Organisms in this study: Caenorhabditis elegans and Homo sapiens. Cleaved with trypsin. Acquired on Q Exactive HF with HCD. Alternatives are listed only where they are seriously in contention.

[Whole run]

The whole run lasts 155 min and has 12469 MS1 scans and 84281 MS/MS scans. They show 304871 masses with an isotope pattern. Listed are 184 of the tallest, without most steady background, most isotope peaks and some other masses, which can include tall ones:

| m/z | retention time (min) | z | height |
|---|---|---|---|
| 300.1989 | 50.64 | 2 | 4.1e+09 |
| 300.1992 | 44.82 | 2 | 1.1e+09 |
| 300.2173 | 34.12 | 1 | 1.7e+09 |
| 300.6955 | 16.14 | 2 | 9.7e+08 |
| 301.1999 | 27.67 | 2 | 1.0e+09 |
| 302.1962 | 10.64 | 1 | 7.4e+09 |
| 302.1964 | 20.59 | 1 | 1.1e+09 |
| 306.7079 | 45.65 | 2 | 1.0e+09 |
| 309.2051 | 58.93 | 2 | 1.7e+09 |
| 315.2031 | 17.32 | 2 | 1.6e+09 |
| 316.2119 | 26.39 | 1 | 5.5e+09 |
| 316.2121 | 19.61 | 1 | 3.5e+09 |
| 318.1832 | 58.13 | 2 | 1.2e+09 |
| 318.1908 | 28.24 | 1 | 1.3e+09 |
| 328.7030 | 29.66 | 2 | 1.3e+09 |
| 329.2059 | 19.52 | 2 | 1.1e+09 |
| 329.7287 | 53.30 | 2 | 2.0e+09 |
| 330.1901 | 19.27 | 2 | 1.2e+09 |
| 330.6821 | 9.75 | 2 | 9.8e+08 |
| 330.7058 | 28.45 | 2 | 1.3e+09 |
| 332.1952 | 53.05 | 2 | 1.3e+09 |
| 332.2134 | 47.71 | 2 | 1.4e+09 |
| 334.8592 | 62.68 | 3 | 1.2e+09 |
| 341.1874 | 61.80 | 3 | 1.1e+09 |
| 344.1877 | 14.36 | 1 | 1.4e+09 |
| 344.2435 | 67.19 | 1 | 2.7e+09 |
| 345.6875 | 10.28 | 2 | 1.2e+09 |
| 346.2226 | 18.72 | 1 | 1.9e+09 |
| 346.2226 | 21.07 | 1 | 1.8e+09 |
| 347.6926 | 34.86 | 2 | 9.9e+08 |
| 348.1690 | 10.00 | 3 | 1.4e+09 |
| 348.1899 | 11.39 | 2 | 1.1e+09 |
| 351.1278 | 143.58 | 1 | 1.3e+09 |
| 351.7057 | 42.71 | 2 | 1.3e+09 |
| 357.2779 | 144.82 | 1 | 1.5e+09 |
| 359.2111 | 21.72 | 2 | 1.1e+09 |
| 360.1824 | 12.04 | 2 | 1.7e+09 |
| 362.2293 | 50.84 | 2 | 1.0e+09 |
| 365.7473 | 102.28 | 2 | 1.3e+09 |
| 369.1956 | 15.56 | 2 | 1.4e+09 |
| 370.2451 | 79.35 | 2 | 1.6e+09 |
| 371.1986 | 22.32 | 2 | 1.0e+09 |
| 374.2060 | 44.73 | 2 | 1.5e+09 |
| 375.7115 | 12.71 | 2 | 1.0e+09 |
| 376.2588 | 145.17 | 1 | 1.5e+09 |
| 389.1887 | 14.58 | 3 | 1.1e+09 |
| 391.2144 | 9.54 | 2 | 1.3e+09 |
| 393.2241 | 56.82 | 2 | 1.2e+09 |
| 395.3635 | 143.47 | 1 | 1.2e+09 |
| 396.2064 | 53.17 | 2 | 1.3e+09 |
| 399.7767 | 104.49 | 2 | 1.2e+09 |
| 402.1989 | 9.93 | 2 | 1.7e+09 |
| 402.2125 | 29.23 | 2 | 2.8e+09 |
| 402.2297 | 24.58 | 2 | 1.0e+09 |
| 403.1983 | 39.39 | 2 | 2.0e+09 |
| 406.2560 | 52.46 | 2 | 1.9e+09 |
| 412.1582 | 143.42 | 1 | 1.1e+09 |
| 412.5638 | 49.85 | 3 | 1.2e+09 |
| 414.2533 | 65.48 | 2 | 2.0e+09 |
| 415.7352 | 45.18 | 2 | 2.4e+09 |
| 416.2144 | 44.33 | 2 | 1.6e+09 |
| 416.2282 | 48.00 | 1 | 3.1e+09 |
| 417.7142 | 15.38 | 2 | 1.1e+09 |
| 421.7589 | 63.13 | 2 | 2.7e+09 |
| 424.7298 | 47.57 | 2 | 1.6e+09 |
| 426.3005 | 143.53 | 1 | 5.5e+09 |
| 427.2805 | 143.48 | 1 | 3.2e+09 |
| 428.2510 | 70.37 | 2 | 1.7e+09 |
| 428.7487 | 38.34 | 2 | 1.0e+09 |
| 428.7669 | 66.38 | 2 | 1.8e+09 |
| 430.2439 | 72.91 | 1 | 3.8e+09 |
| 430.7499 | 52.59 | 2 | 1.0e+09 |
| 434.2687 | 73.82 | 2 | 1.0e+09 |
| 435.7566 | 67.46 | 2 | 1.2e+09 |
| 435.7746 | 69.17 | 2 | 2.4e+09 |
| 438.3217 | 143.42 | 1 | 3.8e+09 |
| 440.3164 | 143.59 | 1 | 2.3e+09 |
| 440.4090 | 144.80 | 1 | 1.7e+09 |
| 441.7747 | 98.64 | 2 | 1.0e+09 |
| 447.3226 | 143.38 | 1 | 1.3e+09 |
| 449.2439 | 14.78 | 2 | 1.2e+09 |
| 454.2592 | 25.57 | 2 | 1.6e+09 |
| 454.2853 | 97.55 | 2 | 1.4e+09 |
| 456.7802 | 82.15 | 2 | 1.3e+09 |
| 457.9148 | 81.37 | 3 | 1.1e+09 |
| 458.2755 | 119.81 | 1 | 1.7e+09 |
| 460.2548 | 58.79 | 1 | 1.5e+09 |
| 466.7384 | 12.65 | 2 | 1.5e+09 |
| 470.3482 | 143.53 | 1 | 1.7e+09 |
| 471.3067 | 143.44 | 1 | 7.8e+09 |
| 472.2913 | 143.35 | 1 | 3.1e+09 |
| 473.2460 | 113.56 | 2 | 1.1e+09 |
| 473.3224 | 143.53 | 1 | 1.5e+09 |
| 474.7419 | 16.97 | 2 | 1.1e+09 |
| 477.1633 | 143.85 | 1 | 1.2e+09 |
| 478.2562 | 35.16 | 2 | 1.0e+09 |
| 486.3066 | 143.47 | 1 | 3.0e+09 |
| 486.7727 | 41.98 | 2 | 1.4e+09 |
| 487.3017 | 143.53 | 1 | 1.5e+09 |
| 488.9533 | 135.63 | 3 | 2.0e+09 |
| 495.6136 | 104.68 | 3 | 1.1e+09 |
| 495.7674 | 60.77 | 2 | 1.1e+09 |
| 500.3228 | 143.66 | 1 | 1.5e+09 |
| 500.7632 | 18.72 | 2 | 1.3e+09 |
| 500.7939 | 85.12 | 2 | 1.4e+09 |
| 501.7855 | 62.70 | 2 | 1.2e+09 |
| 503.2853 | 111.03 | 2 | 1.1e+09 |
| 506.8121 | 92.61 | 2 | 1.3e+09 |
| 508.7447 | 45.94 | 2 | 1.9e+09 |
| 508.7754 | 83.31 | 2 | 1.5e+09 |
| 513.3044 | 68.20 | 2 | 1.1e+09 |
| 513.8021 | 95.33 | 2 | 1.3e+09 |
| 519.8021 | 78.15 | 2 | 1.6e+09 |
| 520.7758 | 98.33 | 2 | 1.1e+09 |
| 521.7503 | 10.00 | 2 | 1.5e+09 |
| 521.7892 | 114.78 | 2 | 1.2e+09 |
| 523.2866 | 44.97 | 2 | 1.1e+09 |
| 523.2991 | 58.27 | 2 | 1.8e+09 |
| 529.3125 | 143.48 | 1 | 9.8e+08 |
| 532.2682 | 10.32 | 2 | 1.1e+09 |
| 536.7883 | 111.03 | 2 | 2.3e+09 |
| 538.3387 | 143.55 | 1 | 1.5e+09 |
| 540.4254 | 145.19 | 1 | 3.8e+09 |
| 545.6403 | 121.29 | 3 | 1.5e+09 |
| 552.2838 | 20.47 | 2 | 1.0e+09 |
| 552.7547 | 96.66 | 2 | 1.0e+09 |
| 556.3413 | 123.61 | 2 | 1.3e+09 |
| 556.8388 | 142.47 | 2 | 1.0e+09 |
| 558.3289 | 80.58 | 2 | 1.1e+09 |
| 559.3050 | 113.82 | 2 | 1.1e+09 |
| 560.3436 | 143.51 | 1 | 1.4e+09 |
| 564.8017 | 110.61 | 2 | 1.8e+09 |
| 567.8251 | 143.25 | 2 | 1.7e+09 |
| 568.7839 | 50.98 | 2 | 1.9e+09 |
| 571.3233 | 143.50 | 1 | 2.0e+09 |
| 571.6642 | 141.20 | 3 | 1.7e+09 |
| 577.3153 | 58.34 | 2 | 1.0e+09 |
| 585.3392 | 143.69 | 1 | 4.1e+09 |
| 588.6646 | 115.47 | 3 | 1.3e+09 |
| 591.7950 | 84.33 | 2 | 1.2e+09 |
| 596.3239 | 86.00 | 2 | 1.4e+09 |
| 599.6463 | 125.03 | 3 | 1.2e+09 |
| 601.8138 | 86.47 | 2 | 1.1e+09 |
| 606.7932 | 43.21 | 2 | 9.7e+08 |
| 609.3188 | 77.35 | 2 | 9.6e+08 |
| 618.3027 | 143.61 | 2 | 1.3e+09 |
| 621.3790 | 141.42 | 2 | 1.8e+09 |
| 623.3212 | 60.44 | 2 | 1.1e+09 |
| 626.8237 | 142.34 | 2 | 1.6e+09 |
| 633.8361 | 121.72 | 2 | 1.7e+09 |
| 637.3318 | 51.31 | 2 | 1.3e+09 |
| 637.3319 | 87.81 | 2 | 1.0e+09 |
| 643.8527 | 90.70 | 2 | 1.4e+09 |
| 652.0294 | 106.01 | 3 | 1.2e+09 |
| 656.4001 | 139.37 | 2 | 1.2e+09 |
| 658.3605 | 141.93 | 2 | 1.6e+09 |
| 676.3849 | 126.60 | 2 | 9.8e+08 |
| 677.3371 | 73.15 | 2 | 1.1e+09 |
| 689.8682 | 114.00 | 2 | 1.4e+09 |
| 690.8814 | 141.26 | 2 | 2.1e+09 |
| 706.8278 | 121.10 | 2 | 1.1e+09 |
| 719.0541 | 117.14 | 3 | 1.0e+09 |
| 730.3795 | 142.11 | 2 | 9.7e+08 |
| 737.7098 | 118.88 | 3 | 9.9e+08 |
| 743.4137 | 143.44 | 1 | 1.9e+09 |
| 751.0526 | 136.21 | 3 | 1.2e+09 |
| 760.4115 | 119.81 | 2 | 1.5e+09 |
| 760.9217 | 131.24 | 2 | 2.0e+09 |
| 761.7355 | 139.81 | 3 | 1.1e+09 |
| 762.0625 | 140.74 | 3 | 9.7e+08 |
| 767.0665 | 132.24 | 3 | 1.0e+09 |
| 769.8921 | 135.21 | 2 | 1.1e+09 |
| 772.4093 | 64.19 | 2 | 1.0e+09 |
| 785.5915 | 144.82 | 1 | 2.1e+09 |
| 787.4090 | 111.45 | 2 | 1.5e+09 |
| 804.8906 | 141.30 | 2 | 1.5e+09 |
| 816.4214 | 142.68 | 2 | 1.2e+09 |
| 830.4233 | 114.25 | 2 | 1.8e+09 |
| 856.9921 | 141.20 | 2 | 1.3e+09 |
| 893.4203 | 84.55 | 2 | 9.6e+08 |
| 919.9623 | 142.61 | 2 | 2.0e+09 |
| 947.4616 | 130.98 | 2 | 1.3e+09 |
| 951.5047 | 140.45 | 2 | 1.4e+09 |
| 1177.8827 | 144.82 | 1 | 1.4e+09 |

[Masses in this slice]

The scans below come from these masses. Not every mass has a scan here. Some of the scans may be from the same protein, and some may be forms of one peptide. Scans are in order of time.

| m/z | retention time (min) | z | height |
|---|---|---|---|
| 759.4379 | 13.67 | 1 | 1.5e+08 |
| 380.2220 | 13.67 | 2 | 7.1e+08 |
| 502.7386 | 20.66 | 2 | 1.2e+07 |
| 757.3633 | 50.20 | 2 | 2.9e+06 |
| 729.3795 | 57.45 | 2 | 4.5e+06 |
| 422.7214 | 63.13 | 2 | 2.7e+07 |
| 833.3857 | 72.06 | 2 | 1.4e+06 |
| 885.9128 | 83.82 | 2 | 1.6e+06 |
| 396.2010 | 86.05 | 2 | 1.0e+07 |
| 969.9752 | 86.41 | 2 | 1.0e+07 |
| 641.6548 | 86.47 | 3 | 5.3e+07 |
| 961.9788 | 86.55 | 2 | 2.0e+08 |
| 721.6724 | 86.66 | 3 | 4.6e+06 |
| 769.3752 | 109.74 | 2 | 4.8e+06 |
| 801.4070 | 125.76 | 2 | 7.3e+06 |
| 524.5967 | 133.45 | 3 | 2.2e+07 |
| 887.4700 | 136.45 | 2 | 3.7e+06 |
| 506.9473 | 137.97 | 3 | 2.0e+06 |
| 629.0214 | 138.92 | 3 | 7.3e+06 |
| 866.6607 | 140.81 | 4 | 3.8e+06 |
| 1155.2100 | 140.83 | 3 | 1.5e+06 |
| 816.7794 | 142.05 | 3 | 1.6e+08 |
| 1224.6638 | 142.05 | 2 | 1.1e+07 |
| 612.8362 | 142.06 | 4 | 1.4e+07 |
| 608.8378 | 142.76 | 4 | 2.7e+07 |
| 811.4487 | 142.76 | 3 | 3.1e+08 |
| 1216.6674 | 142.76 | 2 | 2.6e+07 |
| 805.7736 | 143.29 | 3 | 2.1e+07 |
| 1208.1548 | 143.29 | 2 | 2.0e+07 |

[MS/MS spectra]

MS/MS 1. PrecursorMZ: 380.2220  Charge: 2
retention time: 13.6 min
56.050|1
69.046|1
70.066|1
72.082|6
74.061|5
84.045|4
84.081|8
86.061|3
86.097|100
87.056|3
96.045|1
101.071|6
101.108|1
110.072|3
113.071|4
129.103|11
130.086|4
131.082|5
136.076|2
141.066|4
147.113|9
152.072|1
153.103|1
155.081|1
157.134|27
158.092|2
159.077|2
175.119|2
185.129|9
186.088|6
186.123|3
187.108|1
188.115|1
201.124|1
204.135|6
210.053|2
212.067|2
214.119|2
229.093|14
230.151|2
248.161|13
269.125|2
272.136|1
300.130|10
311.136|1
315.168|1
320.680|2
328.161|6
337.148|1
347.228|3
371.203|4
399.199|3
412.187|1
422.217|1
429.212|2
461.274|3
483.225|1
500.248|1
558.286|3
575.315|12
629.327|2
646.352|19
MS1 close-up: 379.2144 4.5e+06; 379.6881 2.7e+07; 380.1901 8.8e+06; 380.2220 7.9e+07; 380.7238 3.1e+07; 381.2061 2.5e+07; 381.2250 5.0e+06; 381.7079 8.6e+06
Identified fragments:
y1: 147.113
y2: 248.161
y3: 347.228
y4: 461.274
y5: 575.315
y6: 646.352
b2: 185.129
y1-H2O: 129.103
y1-NH3: 130.086
y2-H2O: 230.151
y5-NH3: 558.286
y6-NH3: 629.327
y6-NH3++: 315.168
a2: 157.134
int(AN-CO): 158.092
int(AN): 186.088
int(NV-CO): 186.123
int(VT): 201.124
int(NV): 214.119
int(NN): 229.093
int(ANN): 300.130
int(NNV): 328.161
int(ANNV): 399.199
int(NNVT): 429.212
imm V: 72.082
imm T: 74.061
imm K-NH3: 84.081
imm L/I: 86.097
imm N: 87.056
imm K: 101.108
Best match: LANNVTK, 99%
Source protein: Transcription factor BTF3 homolog (icd-1, Q18885)

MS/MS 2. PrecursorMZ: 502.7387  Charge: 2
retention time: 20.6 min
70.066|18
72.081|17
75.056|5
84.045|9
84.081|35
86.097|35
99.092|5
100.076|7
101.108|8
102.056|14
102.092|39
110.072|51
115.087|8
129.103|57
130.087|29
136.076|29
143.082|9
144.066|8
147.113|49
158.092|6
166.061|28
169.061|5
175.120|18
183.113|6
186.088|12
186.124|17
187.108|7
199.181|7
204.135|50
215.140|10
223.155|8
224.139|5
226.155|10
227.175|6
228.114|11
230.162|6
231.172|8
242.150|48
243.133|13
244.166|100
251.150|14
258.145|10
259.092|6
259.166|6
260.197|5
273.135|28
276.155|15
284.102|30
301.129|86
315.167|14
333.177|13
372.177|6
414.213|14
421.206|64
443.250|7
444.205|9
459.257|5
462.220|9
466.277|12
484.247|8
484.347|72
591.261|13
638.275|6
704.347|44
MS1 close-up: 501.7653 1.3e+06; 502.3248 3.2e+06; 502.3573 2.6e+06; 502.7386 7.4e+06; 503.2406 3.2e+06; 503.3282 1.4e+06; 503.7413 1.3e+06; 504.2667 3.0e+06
Identified fragments:
y1: 147.113
y2: 204.135
y3: 333.177
y4: 462.220
y5: 591.261
y6: 704.347
y7++: 421.206
b2: 301.129
b3: 414.213
y1-H2O: 129.103
y1-NH3: 130.087
y2-H2O: 186.124
y2-NH3: 187.108
y3-H2O: 315.167
y4-H2O: 444.205
a2: 273.135
int(LE-CO): 215.140
int(HL-CO): 223.155
int(LE): 243.133
int(HL): 251.150
int(EE): 259.092
int(LEE): 372.177
imm E-H2O: 84.045
imm K-NH3: 84.081
imm L/I: 86.097
imm K: 101.108
imm E: 102.056
imm H: 110.072
imm Y: 136.076
Best match: YHLEEEGK, 99%
Source protein: Probable phosphoglycerate kinase (pgk-1, P91427)

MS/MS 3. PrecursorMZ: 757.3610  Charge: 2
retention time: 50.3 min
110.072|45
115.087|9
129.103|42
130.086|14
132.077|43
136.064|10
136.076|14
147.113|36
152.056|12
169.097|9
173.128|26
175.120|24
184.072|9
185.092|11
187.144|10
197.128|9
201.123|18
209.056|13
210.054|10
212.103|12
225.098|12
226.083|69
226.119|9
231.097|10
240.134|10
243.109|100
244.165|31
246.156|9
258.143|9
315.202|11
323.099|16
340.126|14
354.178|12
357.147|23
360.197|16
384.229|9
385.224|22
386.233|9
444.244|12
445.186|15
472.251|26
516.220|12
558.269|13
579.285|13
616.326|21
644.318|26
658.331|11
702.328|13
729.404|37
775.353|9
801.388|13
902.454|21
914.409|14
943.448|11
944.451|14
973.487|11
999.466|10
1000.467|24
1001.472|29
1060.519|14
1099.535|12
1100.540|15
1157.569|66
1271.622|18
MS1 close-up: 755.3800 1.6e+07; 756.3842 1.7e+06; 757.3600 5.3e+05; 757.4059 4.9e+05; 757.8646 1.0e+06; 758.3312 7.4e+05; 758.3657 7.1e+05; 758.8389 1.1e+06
Identified fragments:
y1: 147.113
y2: 244.165
y3: 315.202
y4: 444.244
y6: 702.328
y7: 801.388
y8: 902.454
y9: 973.487
y10: 1060.519
y11: 1157.569
y11++: 579.285
y12: 1271.622
b2: 243.109
b3: 357.147
y1-H2O: 129.103
y1-NH3: 130.086
b2-H2O: 225.098
b2-NH3: 226.083
b3-NH3: 340.126
Best match: NQNPSATVEEEAPK, 99%
Source protein: DnaJ homolog subfamily C member 21 (dnj-17, O62360)

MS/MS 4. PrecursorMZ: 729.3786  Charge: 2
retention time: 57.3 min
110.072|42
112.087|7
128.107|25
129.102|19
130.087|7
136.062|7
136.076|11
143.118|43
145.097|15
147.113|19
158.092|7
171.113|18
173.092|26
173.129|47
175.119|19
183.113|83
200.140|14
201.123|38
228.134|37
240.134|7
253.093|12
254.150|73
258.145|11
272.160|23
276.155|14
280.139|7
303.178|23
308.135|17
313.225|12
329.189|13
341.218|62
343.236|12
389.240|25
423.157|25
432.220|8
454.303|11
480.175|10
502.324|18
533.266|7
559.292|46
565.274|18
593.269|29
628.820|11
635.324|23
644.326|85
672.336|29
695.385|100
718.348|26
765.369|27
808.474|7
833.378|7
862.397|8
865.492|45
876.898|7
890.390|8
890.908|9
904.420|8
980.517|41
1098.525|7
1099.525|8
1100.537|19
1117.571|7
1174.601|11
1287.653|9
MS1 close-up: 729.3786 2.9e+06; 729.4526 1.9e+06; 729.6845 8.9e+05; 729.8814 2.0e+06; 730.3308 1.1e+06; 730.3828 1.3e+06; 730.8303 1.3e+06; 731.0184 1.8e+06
Identified fragments:
y1: 175.119
y7: 695.385
y8: 808.474
y9: 865.492
y10: 980.517
y11: 1117.571
y11++: 559.292
y12: 1174.601
y13: 1287.653
y13++: 644.326
b2: 171.113
b6: 593.269
y1-NH3: 158.092
y13-H2O++: 635.324
a2: 143.118
a6: 565.274
int(GPV): 254.150
int(P[Oxidation]GH): 308.135
imm H: 110.072
imm R-NH3: 112.087
Best match: GLP[Oxidation]GHDGLP[Oxidation]GPVGPR, 70% or other, 30%
Source protein: Collagen alpha-1(IV) chain (emb-9, P17139), if the peptide is right

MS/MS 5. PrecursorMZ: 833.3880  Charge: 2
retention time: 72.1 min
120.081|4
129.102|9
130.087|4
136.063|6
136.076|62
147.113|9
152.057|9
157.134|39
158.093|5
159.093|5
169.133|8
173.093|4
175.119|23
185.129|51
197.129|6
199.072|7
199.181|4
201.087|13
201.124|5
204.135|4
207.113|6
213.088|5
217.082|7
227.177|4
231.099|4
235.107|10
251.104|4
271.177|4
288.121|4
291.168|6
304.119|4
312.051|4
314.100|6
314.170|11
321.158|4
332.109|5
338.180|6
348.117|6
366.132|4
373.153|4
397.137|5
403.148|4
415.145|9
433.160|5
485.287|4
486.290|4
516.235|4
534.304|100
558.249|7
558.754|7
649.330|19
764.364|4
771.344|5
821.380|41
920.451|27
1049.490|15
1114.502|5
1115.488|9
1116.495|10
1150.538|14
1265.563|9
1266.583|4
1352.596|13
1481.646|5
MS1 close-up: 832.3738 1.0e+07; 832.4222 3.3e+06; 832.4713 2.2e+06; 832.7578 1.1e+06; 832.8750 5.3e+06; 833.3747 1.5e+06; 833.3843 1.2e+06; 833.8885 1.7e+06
Identified fragments:
y1: 175.119
y2: 338.180
y4: 534.304
y5: 649.330
y6: 764.364
y7: 821.380
y8: 920.451
y9: 1049.490
y10: 1150.538
y11: 1265.563
y12: 1352.596
y13: 1481.646
b2: 185.129
b3: 314.170
b5: 516.235
y1-NH3: 158.093
y2-NH3: 321.158
a2: 157.134
int(PV-CO): 169.133
int(AE-CO): 173.093
int(PV): 197.129
int(ES-H2O): 199.072
int(AE): 201.087
int(DP): 213.088
int(ES): 217.082
int(TE): 231.099
int(AES): 288.121
int(ESD-H2O): 314.100
int(ESD): 332.109
int(AESD): 403.148
imm Y: 136.076
Best match: LAESDTEVGDDPVYR, 99%
Source protein: Uncharacterized protein (CELE_R04D3.2, Q21712)

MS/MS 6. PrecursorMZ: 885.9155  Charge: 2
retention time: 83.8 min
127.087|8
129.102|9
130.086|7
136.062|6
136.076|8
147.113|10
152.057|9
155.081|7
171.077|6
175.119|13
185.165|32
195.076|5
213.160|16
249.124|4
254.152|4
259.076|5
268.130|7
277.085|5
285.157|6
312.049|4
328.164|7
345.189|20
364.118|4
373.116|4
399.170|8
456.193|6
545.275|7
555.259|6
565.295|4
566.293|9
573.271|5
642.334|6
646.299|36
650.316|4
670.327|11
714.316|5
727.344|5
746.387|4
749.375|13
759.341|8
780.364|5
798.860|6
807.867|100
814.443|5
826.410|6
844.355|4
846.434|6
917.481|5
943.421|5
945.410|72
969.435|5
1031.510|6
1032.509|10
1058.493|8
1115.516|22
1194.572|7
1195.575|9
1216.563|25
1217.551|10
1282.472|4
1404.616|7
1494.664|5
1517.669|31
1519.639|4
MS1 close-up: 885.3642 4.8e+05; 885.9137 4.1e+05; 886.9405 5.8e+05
Identified fragments:
y1: 175.119
y3: 345.189
y6: 646.299
y9: 945.410
y10: 1058.493
y11: 1115.516
y12: 1216.563
y14: 1404.616
y15: 1517.669
y15++: 759.341
y16++: 807.867
b3: 254.152
b6: 555.259
b9: 826.410
y3-NH3: 328.164
y16-H2O++: 798.860
a2: 129.102
int(GP-CO): 127.087
int(GP): 155.081
int(P[Oxidation]G): 171.077
int(GPP[Oxidation]): 268.130
int(PP[Oxidation]GM): 399.170
int(P[Oxidation]GMTGL): 573.271
Best match: VGPP[Oxidation]GMTGLP[Oxidation]GEP[Oxidation]GMP[Oxidation]GR, 50% or VGPP[Oxidation]GMTGLP[Oxidation]GEPGM[Oxidation]P[Oxidation]GR, 15% or other, 35%
Source protein: Collagen alpha-1(IV) chain (emb-9, P17139), if the peptide is right

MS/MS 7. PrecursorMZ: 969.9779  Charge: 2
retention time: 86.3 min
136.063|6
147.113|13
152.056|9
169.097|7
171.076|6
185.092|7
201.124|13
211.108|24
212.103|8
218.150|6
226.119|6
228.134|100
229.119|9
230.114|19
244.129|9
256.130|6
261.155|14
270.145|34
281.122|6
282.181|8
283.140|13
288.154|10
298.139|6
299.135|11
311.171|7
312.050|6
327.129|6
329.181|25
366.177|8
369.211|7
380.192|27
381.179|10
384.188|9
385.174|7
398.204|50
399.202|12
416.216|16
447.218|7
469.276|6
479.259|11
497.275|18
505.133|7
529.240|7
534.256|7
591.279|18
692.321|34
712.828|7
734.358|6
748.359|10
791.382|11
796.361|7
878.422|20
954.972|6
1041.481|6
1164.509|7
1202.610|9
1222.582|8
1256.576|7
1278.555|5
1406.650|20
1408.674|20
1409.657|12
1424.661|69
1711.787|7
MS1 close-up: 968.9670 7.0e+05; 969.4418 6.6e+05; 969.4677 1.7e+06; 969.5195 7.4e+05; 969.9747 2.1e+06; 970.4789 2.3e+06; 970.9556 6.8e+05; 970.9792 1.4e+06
Identified fragments: no ion series assigned
Best match: no peptide assigned

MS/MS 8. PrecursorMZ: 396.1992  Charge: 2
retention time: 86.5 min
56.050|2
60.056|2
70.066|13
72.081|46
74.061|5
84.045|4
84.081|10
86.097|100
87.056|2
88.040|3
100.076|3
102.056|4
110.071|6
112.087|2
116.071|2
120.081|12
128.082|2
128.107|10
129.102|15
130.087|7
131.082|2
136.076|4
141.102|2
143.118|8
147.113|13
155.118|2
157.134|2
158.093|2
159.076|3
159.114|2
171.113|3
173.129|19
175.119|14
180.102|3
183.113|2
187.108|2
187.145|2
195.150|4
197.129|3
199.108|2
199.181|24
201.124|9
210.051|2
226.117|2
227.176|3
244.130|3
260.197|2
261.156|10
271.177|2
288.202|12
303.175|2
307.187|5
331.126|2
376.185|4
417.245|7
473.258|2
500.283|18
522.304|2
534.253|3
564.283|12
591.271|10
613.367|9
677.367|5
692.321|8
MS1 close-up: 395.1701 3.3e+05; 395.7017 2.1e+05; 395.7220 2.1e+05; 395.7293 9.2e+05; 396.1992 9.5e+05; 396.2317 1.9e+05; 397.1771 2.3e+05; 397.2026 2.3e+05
Identified fragments:
y1: 147.113
y2: 261.156
y3: 376.185
y5: 534.253
y6: 591.271
y7: 692.321
b2: 201.124
y1-H2O: 129.102
y1-NH3: 130.087
y2-NH3: 244.130
b2-H2O: 183.113
a2: 173.129
int(GSAD): 331.126
imm V: 72.081
imm T: 74.061
imm K-NH3: 84.081
imm N: 87.056
imm D: 88.040
Best match: VTGSADNK, 99%
Source protein: Transcription factor BTF3 homolog (icd-1, Q18885)

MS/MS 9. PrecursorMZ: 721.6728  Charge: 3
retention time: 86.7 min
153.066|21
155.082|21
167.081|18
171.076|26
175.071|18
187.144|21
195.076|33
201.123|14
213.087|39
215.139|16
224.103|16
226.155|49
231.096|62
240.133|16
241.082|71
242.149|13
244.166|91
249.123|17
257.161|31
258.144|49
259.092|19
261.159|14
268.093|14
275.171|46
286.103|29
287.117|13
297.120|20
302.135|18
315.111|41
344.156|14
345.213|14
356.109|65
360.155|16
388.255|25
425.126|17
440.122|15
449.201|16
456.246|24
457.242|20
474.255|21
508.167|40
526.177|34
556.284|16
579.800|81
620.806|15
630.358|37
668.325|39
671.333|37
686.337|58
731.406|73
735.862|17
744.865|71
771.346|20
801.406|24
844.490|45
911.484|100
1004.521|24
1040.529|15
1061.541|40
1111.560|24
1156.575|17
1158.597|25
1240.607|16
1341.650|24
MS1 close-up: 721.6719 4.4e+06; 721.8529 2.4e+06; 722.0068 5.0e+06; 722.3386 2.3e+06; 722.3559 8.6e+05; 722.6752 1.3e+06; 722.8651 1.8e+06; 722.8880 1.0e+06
Identified fragments:
y2: 244.166
y3: 345.213
y4: 474.255
y6: 686.337
y8: 911.484
y8++: 456.246
y9: 1040.529
y10: 1111.560
y10++: 556.284
y11: 1240.607
y11++: 620.806
y12: 1341.650
y12++: 671.333
y13++: 744.865
y14++: 801.406
b2: 259.092
y2-H2O: 226.155
y6-H2O: 668.325
y13-H2O++: 735.862
b2-H2O: 241.082
b3-H2O: 356.109
a2: 231.096
int(TI-CO): 187.144
int(PD): 213.087
int(TI): 215.139
int(FT): 249.123
int(IF): 261.159
int(TEA): 302.135
int(FTEA): 449.201
Best match: EEDSTIFTEAEPKPDETPK, 99%
Source protein: DnaJ homolog subfamily C member 21 (dnj-17, O62360)

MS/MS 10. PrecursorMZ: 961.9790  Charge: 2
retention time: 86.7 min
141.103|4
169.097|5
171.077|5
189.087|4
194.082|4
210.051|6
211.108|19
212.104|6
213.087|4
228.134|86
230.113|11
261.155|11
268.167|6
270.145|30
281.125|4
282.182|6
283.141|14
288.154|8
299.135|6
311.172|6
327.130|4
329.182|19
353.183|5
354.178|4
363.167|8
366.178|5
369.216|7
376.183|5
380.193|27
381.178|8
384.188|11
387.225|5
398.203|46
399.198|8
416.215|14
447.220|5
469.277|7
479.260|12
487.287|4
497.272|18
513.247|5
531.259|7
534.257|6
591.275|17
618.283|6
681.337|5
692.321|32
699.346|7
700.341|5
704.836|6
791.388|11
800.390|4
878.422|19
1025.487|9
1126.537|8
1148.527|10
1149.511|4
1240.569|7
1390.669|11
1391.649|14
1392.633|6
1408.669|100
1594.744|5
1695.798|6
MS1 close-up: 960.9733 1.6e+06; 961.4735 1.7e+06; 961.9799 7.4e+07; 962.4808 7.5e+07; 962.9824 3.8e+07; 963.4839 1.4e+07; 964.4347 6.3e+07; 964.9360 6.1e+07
Compared with scan 8, the neutral mass is about 1131.56 Da heavier. Shared peaks include that scan's y2, y3, y5, y6 and y7.
Identified fragments:
y2: 261.155
y3: 376.183
y4: 447.220
y5: 534.257
y6: 591.275
y7: 692.321
y8: 791.388
y9: 878.422
y10: 1025.487
y10++: 513.247
y11: 1126.537
y12: 1240.569
y14: 1408.669
y14++: 704.836
y17: 1695.798
b2: 228.134
b3: 329.182
b4: 416.215
y14-H2O: 1390.669
y14-NH3: 1391.649
b2-NH3: 211.108
b3-H2O: 311.172
b4-H2O: 398.203
b5-H2O: 497.272
int(PA-CO): 141.103
int(PA): 169.097
int(TS-H2O): 171.077
int(TS): 189.087
int(QT-H2O): 212.104
int(QT): 230.113
int(VPA): 268.167
int(TSV-H2O): 270.145
int(PAN): 283.141
int(TSV): 288.154
int(NTF): 363.167
int(PANT): 384.188
int(PANTF): 531.259
int(PANTFS): 618.283
Best match: VQTSVPANTFSVTGSADNK, 99%
Source protein: Transcription factor BTF3 homolog (icd-1, Q18885)

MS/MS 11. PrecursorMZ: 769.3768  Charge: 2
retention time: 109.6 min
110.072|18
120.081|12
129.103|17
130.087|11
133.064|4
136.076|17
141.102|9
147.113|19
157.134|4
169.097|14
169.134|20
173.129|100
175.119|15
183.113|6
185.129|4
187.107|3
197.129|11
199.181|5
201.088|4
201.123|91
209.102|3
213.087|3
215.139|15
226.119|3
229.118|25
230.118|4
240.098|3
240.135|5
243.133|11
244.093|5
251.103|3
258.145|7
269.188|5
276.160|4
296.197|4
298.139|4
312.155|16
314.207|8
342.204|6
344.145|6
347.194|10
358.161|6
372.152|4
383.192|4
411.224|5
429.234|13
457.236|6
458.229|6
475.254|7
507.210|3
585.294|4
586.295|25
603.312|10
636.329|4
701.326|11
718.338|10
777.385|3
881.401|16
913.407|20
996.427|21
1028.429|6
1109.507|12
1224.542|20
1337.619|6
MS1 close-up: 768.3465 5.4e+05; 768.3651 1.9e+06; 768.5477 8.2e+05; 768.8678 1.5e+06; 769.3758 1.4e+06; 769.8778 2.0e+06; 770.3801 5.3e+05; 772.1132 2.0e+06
Identified fragments:
y1: 147.113
y2: 276.160
y3: 347.194
y4: 475.254
y5: 603.312
y6: 718.338
y7: 881.401
y8: 996.427
y9: 1109.507
y10: 1224.542
y11: 1337.619
b2: 201.123
b3: 314.207
b4: 429.234
y1-H2O: 129.103
y1-NH3: 130.087
y2-H2O: 258.145
y4-H2O: 457.236
y4-NH3: 458.229
y5-H2O: 585.294
b2-H2O: 183.113
b3-H2O: 296.197
b4-H2O: 411.224
a2: 173.129
int(AE): 201.088
int(LD): 229.118
int(DQ): 244.093
int(LLD): 342.204
int(DLD): 344.145
int(DQQ): 372.152
int(DLDY): 507.210
imm Y: 136.076
Best match: SLLDLDYDQQAEK, 99%
Source protein: Golgi phosphoprotein 3 homolog sauron (CELE_Y47G6A.18, Q9N3S8)

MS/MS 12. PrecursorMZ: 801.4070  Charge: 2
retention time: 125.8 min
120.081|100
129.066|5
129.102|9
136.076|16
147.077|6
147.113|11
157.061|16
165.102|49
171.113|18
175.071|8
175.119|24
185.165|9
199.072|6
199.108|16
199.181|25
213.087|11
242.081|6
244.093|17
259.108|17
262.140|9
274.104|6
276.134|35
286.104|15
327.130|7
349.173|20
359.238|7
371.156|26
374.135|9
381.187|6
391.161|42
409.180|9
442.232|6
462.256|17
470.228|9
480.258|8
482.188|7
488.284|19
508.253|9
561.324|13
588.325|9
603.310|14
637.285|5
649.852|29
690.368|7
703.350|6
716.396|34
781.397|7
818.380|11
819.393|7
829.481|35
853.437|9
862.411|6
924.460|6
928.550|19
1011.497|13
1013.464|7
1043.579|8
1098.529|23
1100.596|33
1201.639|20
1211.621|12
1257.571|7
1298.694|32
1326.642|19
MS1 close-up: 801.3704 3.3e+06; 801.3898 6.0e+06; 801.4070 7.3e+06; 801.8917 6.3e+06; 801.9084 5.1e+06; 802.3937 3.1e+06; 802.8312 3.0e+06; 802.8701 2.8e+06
Identified fragments:
y1: 175.119
y3: 359.238
y4: 488.284
y5: 603.310
y6: 716.396
y7: 829.481
y8: 928.550
y9: 1043.579
y10: 1100.596
y11: 1201.639
y12: 1298.694
y12++: 649.852
b2: 175.071
b2-H2O: 157.061
b3-H2O: 286.104
a2: 147.077
int(TGD): 274.104
int(PTGD): 371.156
int(PTGDV): 470.228
Best match: SSEPTGDVILDEALR, 99%
Source protein: Golgi phosphoprotein 3 homolog sauron (CELE_Y47G6A.18, Q9N3S8)
Probable co-eluting peptide: FQDLSSAYEVLSDK [z=2] - y1 147.113, y2 262.140, b2 276.134, y3 349.173, b3 391.161, y4 462.256, y5 561.324, y6 690.368, y7 853.437, y9 1011.497, y10 1098.529, y11 1211.621, y12 1326.642

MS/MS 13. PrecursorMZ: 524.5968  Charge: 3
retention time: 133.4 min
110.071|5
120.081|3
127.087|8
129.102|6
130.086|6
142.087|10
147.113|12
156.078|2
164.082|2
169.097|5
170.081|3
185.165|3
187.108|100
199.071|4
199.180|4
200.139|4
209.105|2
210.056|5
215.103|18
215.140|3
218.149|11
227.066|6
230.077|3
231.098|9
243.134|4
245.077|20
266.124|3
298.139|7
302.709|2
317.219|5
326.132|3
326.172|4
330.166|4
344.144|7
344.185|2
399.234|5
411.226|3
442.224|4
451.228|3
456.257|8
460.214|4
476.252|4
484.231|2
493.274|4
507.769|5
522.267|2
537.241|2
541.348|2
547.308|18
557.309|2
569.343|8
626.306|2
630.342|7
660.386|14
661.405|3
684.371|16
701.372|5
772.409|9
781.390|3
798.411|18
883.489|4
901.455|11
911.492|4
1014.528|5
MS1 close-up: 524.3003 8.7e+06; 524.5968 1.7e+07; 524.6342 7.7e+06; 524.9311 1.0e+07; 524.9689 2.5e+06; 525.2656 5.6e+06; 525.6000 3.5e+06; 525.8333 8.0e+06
Identified fragments:
y1: 147.113
y2: 218.149
y4: 493.274
y5: 630.342
y6: 701.372
y7: 772.409
y8: 901.455
y8++: 451.228
y9: 1014.528
y9++: 507.769
y10++: 557.309
b2: 215.103
b3: 344.144
y1-H2O: 129.102
y1-NH3: 130.086
y2-H2O: 200.139
y4-NH3: 476.252
y8-H2O++: 442.224
b3-H2O: 326.132
a2: 187.108
int(AH): 209.105
int(LE-CO): 215.140
int(ED-H2O): 227.066
int(LE): 243.134
int(ED): 245.077
int(HQ): 266.124
int(AHQF): 484.231
imm H: 110.071
imm F: 120.081
Best match: DVEDVLEAAHQFAK, 99%
Source protein: Isobutyryl-CoA dehydrogenase, mitochondrial (acdh-9, Q95YB2)

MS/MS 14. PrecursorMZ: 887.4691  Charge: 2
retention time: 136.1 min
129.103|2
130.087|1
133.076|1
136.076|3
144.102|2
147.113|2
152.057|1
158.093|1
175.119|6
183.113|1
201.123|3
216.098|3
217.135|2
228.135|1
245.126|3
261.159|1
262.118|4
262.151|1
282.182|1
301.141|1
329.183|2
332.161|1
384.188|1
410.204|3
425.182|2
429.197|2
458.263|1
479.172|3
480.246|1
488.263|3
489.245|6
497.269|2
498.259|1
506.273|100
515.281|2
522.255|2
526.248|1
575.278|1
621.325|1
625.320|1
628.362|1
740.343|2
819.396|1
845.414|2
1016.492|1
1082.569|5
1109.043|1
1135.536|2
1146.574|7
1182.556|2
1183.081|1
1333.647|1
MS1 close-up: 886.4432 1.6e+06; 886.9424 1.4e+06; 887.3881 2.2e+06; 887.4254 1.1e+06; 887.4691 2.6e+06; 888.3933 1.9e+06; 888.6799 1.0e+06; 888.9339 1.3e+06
Identified fragments:
y1: 147.113
y4: 522.255
y5: 621.325
y10: 1146.574
b2: 201.123
b5: 515.281
b6: 628.362
y1-H2O: 129.103
y1-NH3: 130.087
y4-CH4SO: 458.263
y10-CH4SO: 1082.569
b2-H2O: 183.113
b3-H2O: 282.182
b5-H2O: 497.269
b5-NH3: 498.259
Best match: LSVTNIPGIEEVN[Deamidated]M[Oxidation]IK, 80% or LSVTNIP[Oxidation]GIEEVN[Deamidated]MIK, 5% or other, 15%
Source protein: Transcription factor BTF3 homolog (icd-1, Q18885)

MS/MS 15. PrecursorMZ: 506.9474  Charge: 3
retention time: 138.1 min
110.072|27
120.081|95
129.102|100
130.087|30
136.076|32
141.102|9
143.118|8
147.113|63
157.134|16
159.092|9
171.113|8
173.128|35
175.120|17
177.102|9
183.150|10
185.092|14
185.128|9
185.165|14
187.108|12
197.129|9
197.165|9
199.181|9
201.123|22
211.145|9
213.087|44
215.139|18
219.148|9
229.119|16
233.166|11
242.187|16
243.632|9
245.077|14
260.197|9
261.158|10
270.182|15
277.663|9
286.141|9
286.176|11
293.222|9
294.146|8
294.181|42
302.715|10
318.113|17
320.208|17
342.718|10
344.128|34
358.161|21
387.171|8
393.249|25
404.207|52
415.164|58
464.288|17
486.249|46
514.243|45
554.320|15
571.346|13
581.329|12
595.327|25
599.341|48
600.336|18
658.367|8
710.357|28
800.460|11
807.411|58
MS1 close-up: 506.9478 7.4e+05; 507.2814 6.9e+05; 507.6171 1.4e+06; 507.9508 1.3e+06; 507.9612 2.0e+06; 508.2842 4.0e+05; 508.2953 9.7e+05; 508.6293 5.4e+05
Identified fragments:
y1: 147.113
y2: 294.181
y3: 393.249
y3++: 197.129
y4: 464.288
y5: 595.327
y6: 710.357
y7: 807.411
y7++: 404.207
b2: 242.187
b4: 486.249
b4++: 243.632
b5: 599.341
y1-H2O: 129.102
y1-NH3: 130.087
b5-H2O: 581.329
a5: 571.346
int(AV-CO): 143.118
int(AV): 171.113
int(LP-CO): 183.150
int(PD-CO): 185.092
int(DL-CO): 201.123
int(LP): 211.145
int(PD): 213.087
int(DL): 229.119
int(ED): 245.077
int(DMA): 318.113
int(PDM): 344.128
int(EDL): 358.161
int(PDMA): 415.164
imm F: 120.081
Best match: LKEDLLPDMAVFK, 99%
Source protein: Isobutyryl-CoA dehydrogenase, mitochondrial (acdh-9, Q95YB2)

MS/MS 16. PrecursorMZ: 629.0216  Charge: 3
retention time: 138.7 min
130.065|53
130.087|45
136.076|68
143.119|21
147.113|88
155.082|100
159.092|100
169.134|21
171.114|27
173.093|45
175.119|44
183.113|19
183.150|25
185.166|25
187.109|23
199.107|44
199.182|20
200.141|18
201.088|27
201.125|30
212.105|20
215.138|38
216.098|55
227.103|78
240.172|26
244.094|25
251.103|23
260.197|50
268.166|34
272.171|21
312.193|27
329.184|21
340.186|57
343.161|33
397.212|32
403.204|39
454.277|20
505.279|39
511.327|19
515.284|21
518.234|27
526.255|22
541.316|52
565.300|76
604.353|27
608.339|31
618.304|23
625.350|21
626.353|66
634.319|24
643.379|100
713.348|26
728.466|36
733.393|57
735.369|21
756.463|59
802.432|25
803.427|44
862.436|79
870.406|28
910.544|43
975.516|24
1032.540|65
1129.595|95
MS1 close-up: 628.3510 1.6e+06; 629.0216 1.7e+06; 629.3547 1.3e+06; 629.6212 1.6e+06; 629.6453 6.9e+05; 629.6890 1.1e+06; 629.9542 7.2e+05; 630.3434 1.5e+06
Identified fragments:
y1: 147.113
y2: 260.197
y4: 505.279
y5: 604.353
y6: 733.393
y7: 862.436
y8: 975.516
y9: 1032.540
y10: 1129.595
y10++: 565.300
b6: 643.379
b7: 756.463
b9: 910.544
y1-NH3: 130.087
b3-NH3: 312.193
b5-H2O: 511.327
b6-NH3: 626.353
a7: 728.466
int(IPG): 268.166
int(TNI): 329.184
int(EVN): 343.161
int(PGIE): 397.212
int(PGIEE): 526.255
Best match: KLSVTNIPGIEEVNMIK, 99%
Source protein: Transcription factor BTF3 homolog (icd-1, Q18885)

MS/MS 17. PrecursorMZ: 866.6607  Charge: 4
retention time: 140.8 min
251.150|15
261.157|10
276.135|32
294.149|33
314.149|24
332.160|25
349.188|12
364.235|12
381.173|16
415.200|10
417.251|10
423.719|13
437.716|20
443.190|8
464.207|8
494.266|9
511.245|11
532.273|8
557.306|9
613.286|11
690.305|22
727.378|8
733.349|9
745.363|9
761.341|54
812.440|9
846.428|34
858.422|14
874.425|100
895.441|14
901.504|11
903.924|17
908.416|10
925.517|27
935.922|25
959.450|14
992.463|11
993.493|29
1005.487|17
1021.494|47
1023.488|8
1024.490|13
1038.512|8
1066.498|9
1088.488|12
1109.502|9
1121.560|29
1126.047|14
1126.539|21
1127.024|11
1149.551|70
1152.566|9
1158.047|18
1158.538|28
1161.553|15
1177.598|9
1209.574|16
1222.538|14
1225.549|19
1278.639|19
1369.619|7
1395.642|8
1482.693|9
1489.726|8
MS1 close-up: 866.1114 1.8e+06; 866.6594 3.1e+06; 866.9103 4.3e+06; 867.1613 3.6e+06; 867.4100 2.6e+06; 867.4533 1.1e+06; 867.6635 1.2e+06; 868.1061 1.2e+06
Identified fragments:
y2: 294.149
y4: 494.266
y8: 959.450
y9: 1088.488
y10: 1225.549
y10++: 613.286
y12: 1395.642
y17++: 935.922
y18++: 992.463
y20++: 1109.502
y21++: 1158.047
b3: 464.207
b5: 690.305
b6: 761.341
b6++: 381.173
b7: 874.425
b7++: 437.716
b8: 1021.494
b8++: 511.245
b9: 1149.551
y2-H2O: 276.135
y9-CH4SO: 1024.490
y10-CH4SO: 1161.553
y14-CH4SO: 1489.726
y17-CH4SO++: 903.924
y21-CH4SO++: 1126.047
a6: 733.349
a7: 846.428
a8: 993.493
a9: 1121.560
int(IH): 251.150
int(LF): 261.157
int(PSF-H2O): 314.149
int(PSF): 332.160
y21-CH4SO++ isotope: 1126.539
Best match: FRC[Carbamidomethyl]PEALFQPSFLGMESAGIHETSYNSIM[Oxidation]K, 99%
Source protein: Actin-4 (act-4, P10986) (or a close relative)

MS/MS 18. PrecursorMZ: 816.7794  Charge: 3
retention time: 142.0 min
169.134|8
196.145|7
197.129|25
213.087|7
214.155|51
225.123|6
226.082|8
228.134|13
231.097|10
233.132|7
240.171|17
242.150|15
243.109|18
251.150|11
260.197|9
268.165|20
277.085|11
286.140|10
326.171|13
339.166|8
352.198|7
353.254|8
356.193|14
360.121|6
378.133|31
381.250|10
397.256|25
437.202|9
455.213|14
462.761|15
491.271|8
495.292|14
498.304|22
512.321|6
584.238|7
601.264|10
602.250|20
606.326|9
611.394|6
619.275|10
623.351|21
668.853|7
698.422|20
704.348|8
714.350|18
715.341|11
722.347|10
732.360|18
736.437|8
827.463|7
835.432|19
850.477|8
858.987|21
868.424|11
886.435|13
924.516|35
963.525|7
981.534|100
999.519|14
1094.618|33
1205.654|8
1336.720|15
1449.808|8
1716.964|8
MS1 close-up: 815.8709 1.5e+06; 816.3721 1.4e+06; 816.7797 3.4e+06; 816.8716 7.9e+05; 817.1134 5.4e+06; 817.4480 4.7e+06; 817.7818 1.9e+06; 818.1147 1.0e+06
Identified fragments:
y2: 260.197
y3: 397.256
y4: 498.304
y5: 611.394
y6: 698.422
y7: 827.463
y8: 924.516
y8++: 462.761
y9: 981.534
y9++: 491.271
y10: 1094.618
y12: 1336.720
y13: 1449.808
y16: 1716.964
y16++: 858.987
b2: 242.150
b5: 619.275
b6: 732.360
b8: 886.435
b9: 999.519
y9-H2O: 963.525
y11-NH3: 1205.654
y16-NH3++: 850.477
b2-NH3: 225.123
b3-NH3: 326.171
b4-NH3: 455.213
b5-H2O: 601.264
b5-NH3: 602.250
b6-H2O: 714.350
b8-H2O: 868.424
a2: 214.155
int(TE-H2O): 213.087
int(LN): 228.134
int(TE): 231.097
int(NQ): 243.109
int(HL): 251.150
int(LPG): 268.165
int(EM[Oxidation]): 277.085
int(LTH): 352.198
int(LNQ): 356.193
int(TEM[Oxidation]-H2O): 360.121
int(TEM[Oxidation]): 378.133
int(LPGI): 381.250
int(PGILN): 495.292
int(PGILNQ): 623.351
Best match: QITEM[Oxidation]LPGILNQLGPESLTHLK, 99%
Source protein: Transcription factor BTF3 homolog (icd-1, Q18885)

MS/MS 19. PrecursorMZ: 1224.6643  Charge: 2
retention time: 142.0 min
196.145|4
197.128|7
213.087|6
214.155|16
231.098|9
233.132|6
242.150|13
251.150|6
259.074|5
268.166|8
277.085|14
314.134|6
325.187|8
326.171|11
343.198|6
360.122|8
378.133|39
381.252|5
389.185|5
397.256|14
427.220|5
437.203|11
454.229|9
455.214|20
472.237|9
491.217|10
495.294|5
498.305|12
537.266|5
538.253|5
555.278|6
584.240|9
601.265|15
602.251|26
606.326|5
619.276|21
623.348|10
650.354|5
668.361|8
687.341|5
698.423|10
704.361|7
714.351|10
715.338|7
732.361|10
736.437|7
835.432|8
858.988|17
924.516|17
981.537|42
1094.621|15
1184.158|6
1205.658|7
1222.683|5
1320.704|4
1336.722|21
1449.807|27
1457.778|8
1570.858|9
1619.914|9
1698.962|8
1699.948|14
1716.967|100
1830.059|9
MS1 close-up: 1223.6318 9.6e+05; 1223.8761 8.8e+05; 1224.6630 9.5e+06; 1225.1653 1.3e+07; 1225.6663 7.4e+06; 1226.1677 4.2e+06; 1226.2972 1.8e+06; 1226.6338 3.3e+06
Same neutral mass as scan 18, in a different charge state and at about the same time. The peaks in common include that scan's y6, y8, y9, y10, y12, y13, y16 and y16++.
Identified fragments:
y3: 397.256
y4: 498.305
y6: 698.423
y8: 924.516
y9: 981.537
y10: 1094.621
y11: 1222.683
y12: 1336.722
y13: 1449.807
y15: 1619.914
y16: 1716.967
y16++: 858.988
y17: 1830.059
b2: 242.150
b3: 343.198
b4: 472.237
b5: 619.276
b6: 732.361
y11-NH3: 1205.658
y16-H2O: 1698.962
y16-NH3: 1699.948
b3-H2O: 325.187
b3-NH3: 326.171
b4-H2O: 454.229
b4-NH3: 455.214
b5-CH4SO: 555.278
b5-H2O: 601.265
b5-NH3: 602.251
b6-CH4SO: 668.361
b6-H2O: 714.351
b6-NH3: 715.338
a2: 214.155
a6: 704.361
int(TE-H2O): 213.087
int(TE): 231.098
int(HL): 251.150
int(EM[Oxidation]-H2O): 259.074
int(LPG): 268.166
int(EM[Oxidation]): 277.085
int(PES): 314.134
int(TEM[Oxidation]-H2O): 360.122
int(TEM[Oxidation]): 378.133
int(LPGI): 381.252
int(PESL): 427.220
int(ITEM[Oxidation]): 491.217
int(PGILN): 495.294
int(PGILNQ): 623.348
Best match: QITEM[Oxidation]LPGILNQLGPESLTHLK, 99%
Source protein: Transcription factor BTF3 homolog (icd-1, Q18885)

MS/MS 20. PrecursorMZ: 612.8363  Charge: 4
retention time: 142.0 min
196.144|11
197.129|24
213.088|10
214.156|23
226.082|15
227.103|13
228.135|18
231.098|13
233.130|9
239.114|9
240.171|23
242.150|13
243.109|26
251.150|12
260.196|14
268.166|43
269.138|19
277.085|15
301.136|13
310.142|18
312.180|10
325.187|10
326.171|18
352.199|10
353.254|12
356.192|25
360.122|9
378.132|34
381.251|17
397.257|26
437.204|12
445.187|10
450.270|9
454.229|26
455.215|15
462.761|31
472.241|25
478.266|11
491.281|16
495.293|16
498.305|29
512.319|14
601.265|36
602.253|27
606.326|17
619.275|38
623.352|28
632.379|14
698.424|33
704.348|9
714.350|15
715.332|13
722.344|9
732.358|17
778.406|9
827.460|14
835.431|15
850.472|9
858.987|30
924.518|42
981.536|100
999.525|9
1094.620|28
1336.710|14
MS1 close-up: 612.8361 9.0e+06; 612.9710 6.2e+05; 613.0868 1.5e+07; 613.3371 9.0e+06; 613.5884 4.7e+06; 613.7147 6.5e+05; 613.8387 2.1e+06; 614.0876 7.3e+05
The same neutral mass as scan 18, in a different charge state and at about the same time. The peaks in common include that scan's y6, y7, y8, y8++, y9, y10, y12 and y16++.
Identified fragments:
y2: 260.196
y3: 397.257
y4: 498.305
y6: 698.424
y7: 827.460
y8: 924.518
y8++: 462.761
y9: 981.536
y10: 1094.620
y12: 1336.710
y16++: 858.987
b2: 242.150
b4: 472.241
b5: 619.275
b6: 732.358
b9: 999.525
y16-NH3++: 850.472
b3-H2O: 325.187
b3-NH3: 326.171
b4-H2O: 454.229
b4-NH3: 455.215
b5-H2O: 601.265
b5-NH3: 602.253
b6-H2O: 714.350
b6-NH3: 715.332
a2: 214.156
int(TE-H2O): 213.088
int(PE): 227.103
int(LN): 228.135
int(TE): 231.098
int(TH): 239.114
int(NQ): 243.109
int(HL): 251.150
int(LPG): 268.166
int(EM[Oxidation]): 277.085
int(LTH): 352.199
int(LNQ): 356.192
int(TEM[Oxidation]-H2O): 360.122
int(TEM[Oxidation]): 378.132
int(LPGI): 381.251
int(PGILN): 495.293
int(PGILNQ): 623.352
Best match: QITEM[Oxidation]LPGILNQLGPESLTHLK, 99%
Source protein: Transcription factor BTF3 homolog (icd-1, Q18885)

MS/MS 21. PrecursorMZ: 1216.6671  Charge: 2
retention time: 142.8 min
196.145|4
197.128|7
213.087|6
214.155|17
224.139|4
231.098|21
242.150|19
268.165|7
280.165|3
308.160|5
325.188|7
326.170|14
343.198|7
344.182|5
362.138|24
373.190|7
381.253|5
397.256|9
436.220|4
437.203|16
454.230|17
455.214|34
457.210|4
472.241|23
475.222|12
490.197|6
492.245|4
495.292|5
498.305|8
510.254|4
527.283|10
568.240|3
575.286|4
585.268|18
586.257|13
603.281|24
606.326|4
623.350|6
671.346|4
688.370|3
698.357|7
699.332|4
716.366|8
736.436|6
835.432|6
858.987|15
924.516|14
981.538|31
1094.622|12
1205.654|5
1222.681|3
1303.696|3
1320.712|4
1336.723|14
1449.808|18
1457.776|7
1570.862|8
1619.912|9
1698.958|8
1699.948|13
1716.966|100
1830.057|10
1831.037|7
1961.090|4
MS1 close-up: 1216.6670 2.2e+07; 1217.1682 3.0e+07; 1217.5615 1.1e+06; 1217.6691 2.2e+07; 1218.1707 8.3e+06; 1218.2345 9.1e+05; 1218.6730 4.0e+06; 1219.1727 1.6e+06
Compared with scan 19, this peptide measures about 15.99 Da lighter. Shared peaks include that scan's y10, y11, y12, y13, y15, y16, y16++ and y17. Shifted by that mass: scan 19's b5 to 603.281, b6 to 716.366.
Identified fragments:
y3: 397.256
y4: 498.305
y8: 924.516
y9: 981.538
y10: 1094.622
y11: 1222.681
y12: 1336.723
y13: 1449.808
y15: 1619.912
y16: 1716.966
y16++: 858.987
y17: 1830.057
y18: 1961.090
b2: 242.150
b3: 343.198
b4: 472.241
b5: 603.281
b6: 716.366
y11-NH3: 1205.654
y16-H2O: 1698.958
y16-NH3: 1699.948
b2-H2O: 224.139
b3-H2O: 325.188
b3-NH3: 326.170
b4-H2O: 454.230
b4-NH3: 455.214
b5-H2O: 585.268
b5-NH3: 586.257
b6-H2O: 698.357
b6-NH3: 699.332
a2: 214.155
a5: 575.286
a6: 688.370
int(TE-H2O): 213.087
int(TE): 231.098
int(LPG): 268.165
int(ITE): 344.182
int(TEM): 362.138
int(LPGI): 381.253
int(ITEM): 475.222
int(PGILN): 495.292
int(PGILNQ): 623.350
Best match: QITEMLPGILNQLGPESLTHLK, 99%
Source protein: Transcription factor BTF3 homolog (icd-1, Q18885)

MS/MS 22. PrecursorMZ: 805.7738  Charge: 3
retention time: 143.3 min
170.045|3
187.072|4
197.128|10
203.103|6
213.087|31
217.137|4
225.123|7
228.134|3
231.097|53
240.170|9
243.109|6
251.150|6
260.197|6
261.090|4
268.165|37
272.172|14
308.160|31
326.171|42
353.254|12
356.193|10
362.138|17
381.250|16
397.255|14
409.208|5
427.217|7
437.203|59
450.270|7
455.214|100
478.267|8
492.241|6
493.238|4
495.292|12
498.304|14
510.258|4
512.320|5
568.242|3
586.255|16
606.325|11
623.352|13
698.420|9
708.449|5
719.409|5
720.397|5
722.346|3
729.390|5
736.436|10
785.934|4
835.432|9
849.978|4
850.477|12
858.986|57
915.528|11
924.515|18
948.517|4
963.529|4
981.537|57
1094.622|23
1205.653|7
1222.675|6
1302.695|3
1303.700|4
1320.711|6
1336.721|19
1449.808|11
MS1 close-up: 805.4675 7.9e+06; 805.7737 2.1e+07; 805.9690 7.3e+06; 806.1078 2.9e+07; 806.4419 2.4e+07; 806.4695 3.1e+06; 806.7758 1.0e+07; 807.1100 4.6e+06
Compared with scan 21, the neutral mass is about 17.02 Da lighter. Recurring here: scan 21's y4, y8, y9, y10, y11, y12, y13 and y16++. Shifted by that mass: scan 21's b2 to 225.123, b3 to 326.171, b4 to 455.214, b5 to 586.255.
Identified fragments:
y2: 260.197
y3: 397.255
y4: 498.304
y6: 698.420
y8: 924.515
y9: 981.537
y10: 1094.622
y11: 1222.675
y12: 1336.721
y13: 1449.808
y16++: 858.986
y17++: 915.528
b2: 225.123
b3: 326.171
b4: 455.214
b5: 586.255
y9-H2O: 963.529
y11-NH3: 1205.653
y16-H2O++: 849.978
y16-NH3++: 850.477
b3-H2O: 308.160
b4-H2O: 437.203
b5-H2O: 568.242
a2: 197.128
a4: 427.217
int(TE-CO): 203.103
int(TE-H2O): 213.087
int(LN): 228.134
int(TE): 231.097
int(NQ): 243.109
int(HL): 251.150
int(EM): 261.090
int(LPG): 268.165
int(LNQ): 356.193
int(TEM): 362.138
int(LPGI): 381.250
int(PGILN): 495.292
int(PGILNQ): 623.352
Best match: [Gln->pyro-Glu]-QITEMLPGILNQLGPESLTHLK, 99%
Source protein: Transcription factor BTF3 homolog (icd-1, Q18885)

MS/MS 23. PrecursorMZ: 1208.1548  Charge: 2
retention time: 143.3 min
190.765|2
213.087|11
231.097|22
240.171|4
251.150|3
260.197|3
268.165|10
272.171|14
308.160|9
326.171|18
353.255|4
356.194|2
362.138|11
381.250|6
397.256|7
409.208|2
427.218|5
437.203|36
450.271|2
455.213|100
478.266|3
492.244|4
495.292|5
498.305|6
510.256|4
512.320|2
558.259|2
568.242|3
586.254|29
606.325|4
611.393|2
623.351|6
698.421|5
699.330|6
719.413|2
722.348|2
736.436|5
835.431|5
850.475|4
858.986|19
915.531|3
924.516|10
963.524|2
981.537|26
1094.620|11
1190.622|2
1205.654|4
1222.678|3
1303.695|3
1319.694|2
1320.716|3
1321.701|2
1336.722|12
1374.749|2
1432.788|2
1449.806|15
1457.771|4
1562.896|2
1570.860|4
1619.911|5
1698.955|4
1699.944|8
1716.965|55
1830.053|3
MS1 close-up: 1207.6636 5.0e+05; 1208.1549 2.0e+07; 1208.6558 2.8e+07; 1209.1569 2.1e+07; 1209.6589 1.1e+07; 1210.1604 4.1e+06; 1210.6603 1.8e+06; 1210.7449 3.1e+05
The same neutral mass as scan 22, at another charge and at about the same time. The peaks in common include scan 22's y8, y9, y10, y11, y12, y13, y16++ and y17++.
Identified fragments:
y2: 260.197
y3: 397.256
y4: 498.305
y5: 611.393
y6: 698.421
y8: 924.516
y9: 981.537
y10: 1094.620
y11: 1222.678
y12: 1336.722
y13: 1449.806
y14: 1562.896
y15: 1619.911
y16: 1716.965
y16++: 858.986
y17: 1830.053
y17++: 915.531
b3: 326.171
b4: 455.213
b5: 586.254
y9-H2O: 963.524
y11-NH3: 1205.654
y12-NH3: 1319.694
y13-NH3: 1432.788
y16-H2O: 1698.955
y16-NH3: 1699.944
y16-NH3++: 850.475
b3-H2O: 308.160
b4-H2O: 437.203
b5-H2O: 568.242
a4: 427.218
a5: 558.259
int(TE-H2O): 213.087
int(TE): 231.097
int(HL): 251.150
int(LPG): 268.165
int(LNQ): 356.194
int(TEM): 362.138
int(LPGI): 381.250
int(PGILN): 495.292
int(PGILNQ): 623.351
Best match: [Gln->pyro-Glu]-QITEMLPGILNQLGPESLTHLK, 99%
Source protein: Transcription factor BTF3 homolog (icd-1, Q18885)

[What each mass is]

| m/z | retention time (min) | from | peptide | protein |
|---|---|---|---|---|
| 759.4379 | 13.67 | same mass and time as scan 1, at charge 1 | LANNVTK | icd-1 |
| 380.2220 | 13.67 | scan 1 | LANNVTK | icd-1 |
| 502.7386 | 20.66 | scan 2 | YHLEEEGK | pgk-1 |
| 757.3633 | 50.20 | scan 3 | NQNPSATVEEEAPK | dnj-17 |
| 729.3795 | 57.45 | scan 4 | GLP[Oxidation]GHDGLP[Oxidation]GPVGPR (uncertain) | emb-9, if the peptide is right |
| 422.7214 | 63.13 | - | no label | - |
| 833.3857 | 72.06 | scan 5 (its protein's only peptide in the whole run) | LAESDTEVGDDPVYR | Uncharacterized protein (Q21712) (rests on one peptide) |
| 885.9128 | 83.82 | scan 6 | VGPP[Oxidation]GMTGLP[Oxidation]GEP[Oxidation]GMP[Oxidation]GR (uncertain) | emb-9, if the peptide is right |
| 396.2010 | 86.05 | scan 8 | VTGSADNK | icd-1 |
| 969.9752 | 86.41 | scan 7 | no label | - |
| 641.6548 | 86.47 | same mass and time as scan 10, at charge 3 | VQTSVPANTFSVTGSADNK | icd-1 |
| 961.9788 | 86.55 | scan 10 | VQTSVPANTFSVTGSADNK | icd-1 |
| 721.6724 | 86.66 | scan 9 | EEDSTIFTEAEPKPDETPK | dnj-17 |
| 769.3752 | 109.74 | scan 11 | SLLDLDYDQQAEK | Golgi phosphoprotein 3 homolog sauron (Q9N3S8) |
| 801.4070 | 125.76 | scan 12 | SSEPTGDVILDEALR | Golgi phosphoprotein 3 homolog sauron (Q9N3S8) |
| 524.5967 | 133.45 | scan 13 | DVEDVLEAAHQFAK | acdh-9 |
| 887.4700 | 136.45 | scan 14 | LSVTNIPGIEEVN[Deamidated]M[Oxidation]IK (site uncertain) | icd-1 |
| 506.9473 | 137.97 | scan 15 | LKEDLLPDMAVFK | acdh-9 |
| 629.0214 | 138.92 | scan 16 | KLSVTNIPGIEEVNMIK | icd-1 |
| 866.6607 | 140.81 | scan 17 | FRC[Carbamidomethyl]PEALFQPSFLGMESAGIHETSYNSIM[Oxidation]K | act-4 (or a close relative) |
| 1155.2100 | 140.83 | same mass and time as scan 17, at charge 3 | FRC[Carbamidomethyl]PEALFQPSFLGMESAGIHETSYNSIM[Oxidation]K | act-4 (or a close relative) |
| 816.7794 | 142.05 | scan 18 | QITEM[Oxidation]LPGILNQLGPESLTHLK | icd-1 |
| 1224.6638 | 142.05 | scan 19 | QITEM[Oxidation]LPGILNQLGPESLTHLK | icd-1 |
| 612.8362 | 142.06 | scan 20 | QITEM[Oxidation]LPGILNQLGPESLTHLK | icd-1 |
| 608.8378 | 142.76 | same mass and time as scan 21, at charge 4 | QITEMLPGILNQLGPESLTHLK | icd-1 |
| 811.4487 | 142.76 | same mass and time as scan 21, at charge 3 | QITEMLPGILNQLGPESLTHLK | icd-1 |
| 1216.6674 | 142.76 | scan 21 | QITEMLPGILNQLGPESLTHLK | icd-1 |
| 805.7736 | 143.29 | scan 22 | [Gln->pyro-Glu]-QITEMLPGILNQLGPESLTHLK | icd-1 |
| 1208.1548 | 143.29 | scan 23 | [Gln->pyro-Glu]-QITEMLPGILNQLGPESLTHLK | icd-1 |

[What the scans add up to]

- Scans 1, 8, 10, 14, 16, 18, 19, 20, 21, 22 and 23: 6 peptides of Transcription factor BTF3 homolog (icd-1, Q18885). These scans cover residues 52-68, 81-121 and 123-129 of its 161 residues.
- Scans 3 and 9: 2 peptides of DnaJ homolog subfamily C member 21 (dnj-17, O62360). These scans cover residues 328-346 and 409-422 of its 485 residues.
- Scans 11 and 12: 2 peptides of Golgi phosphoprotein 3 homolog sauron (CELE_Y47G6A.18, Q9N3S8). These scans cover residues 107-121 and 253-265 of its 280 residues.
- Scans 13 and 15: 2 peptides of Isobutyryl-CoA dehydrogenase, mitochondrial (acdh-9, Q95YB2). These scans cover residues 30-43 and 127-139 of its 409 residues.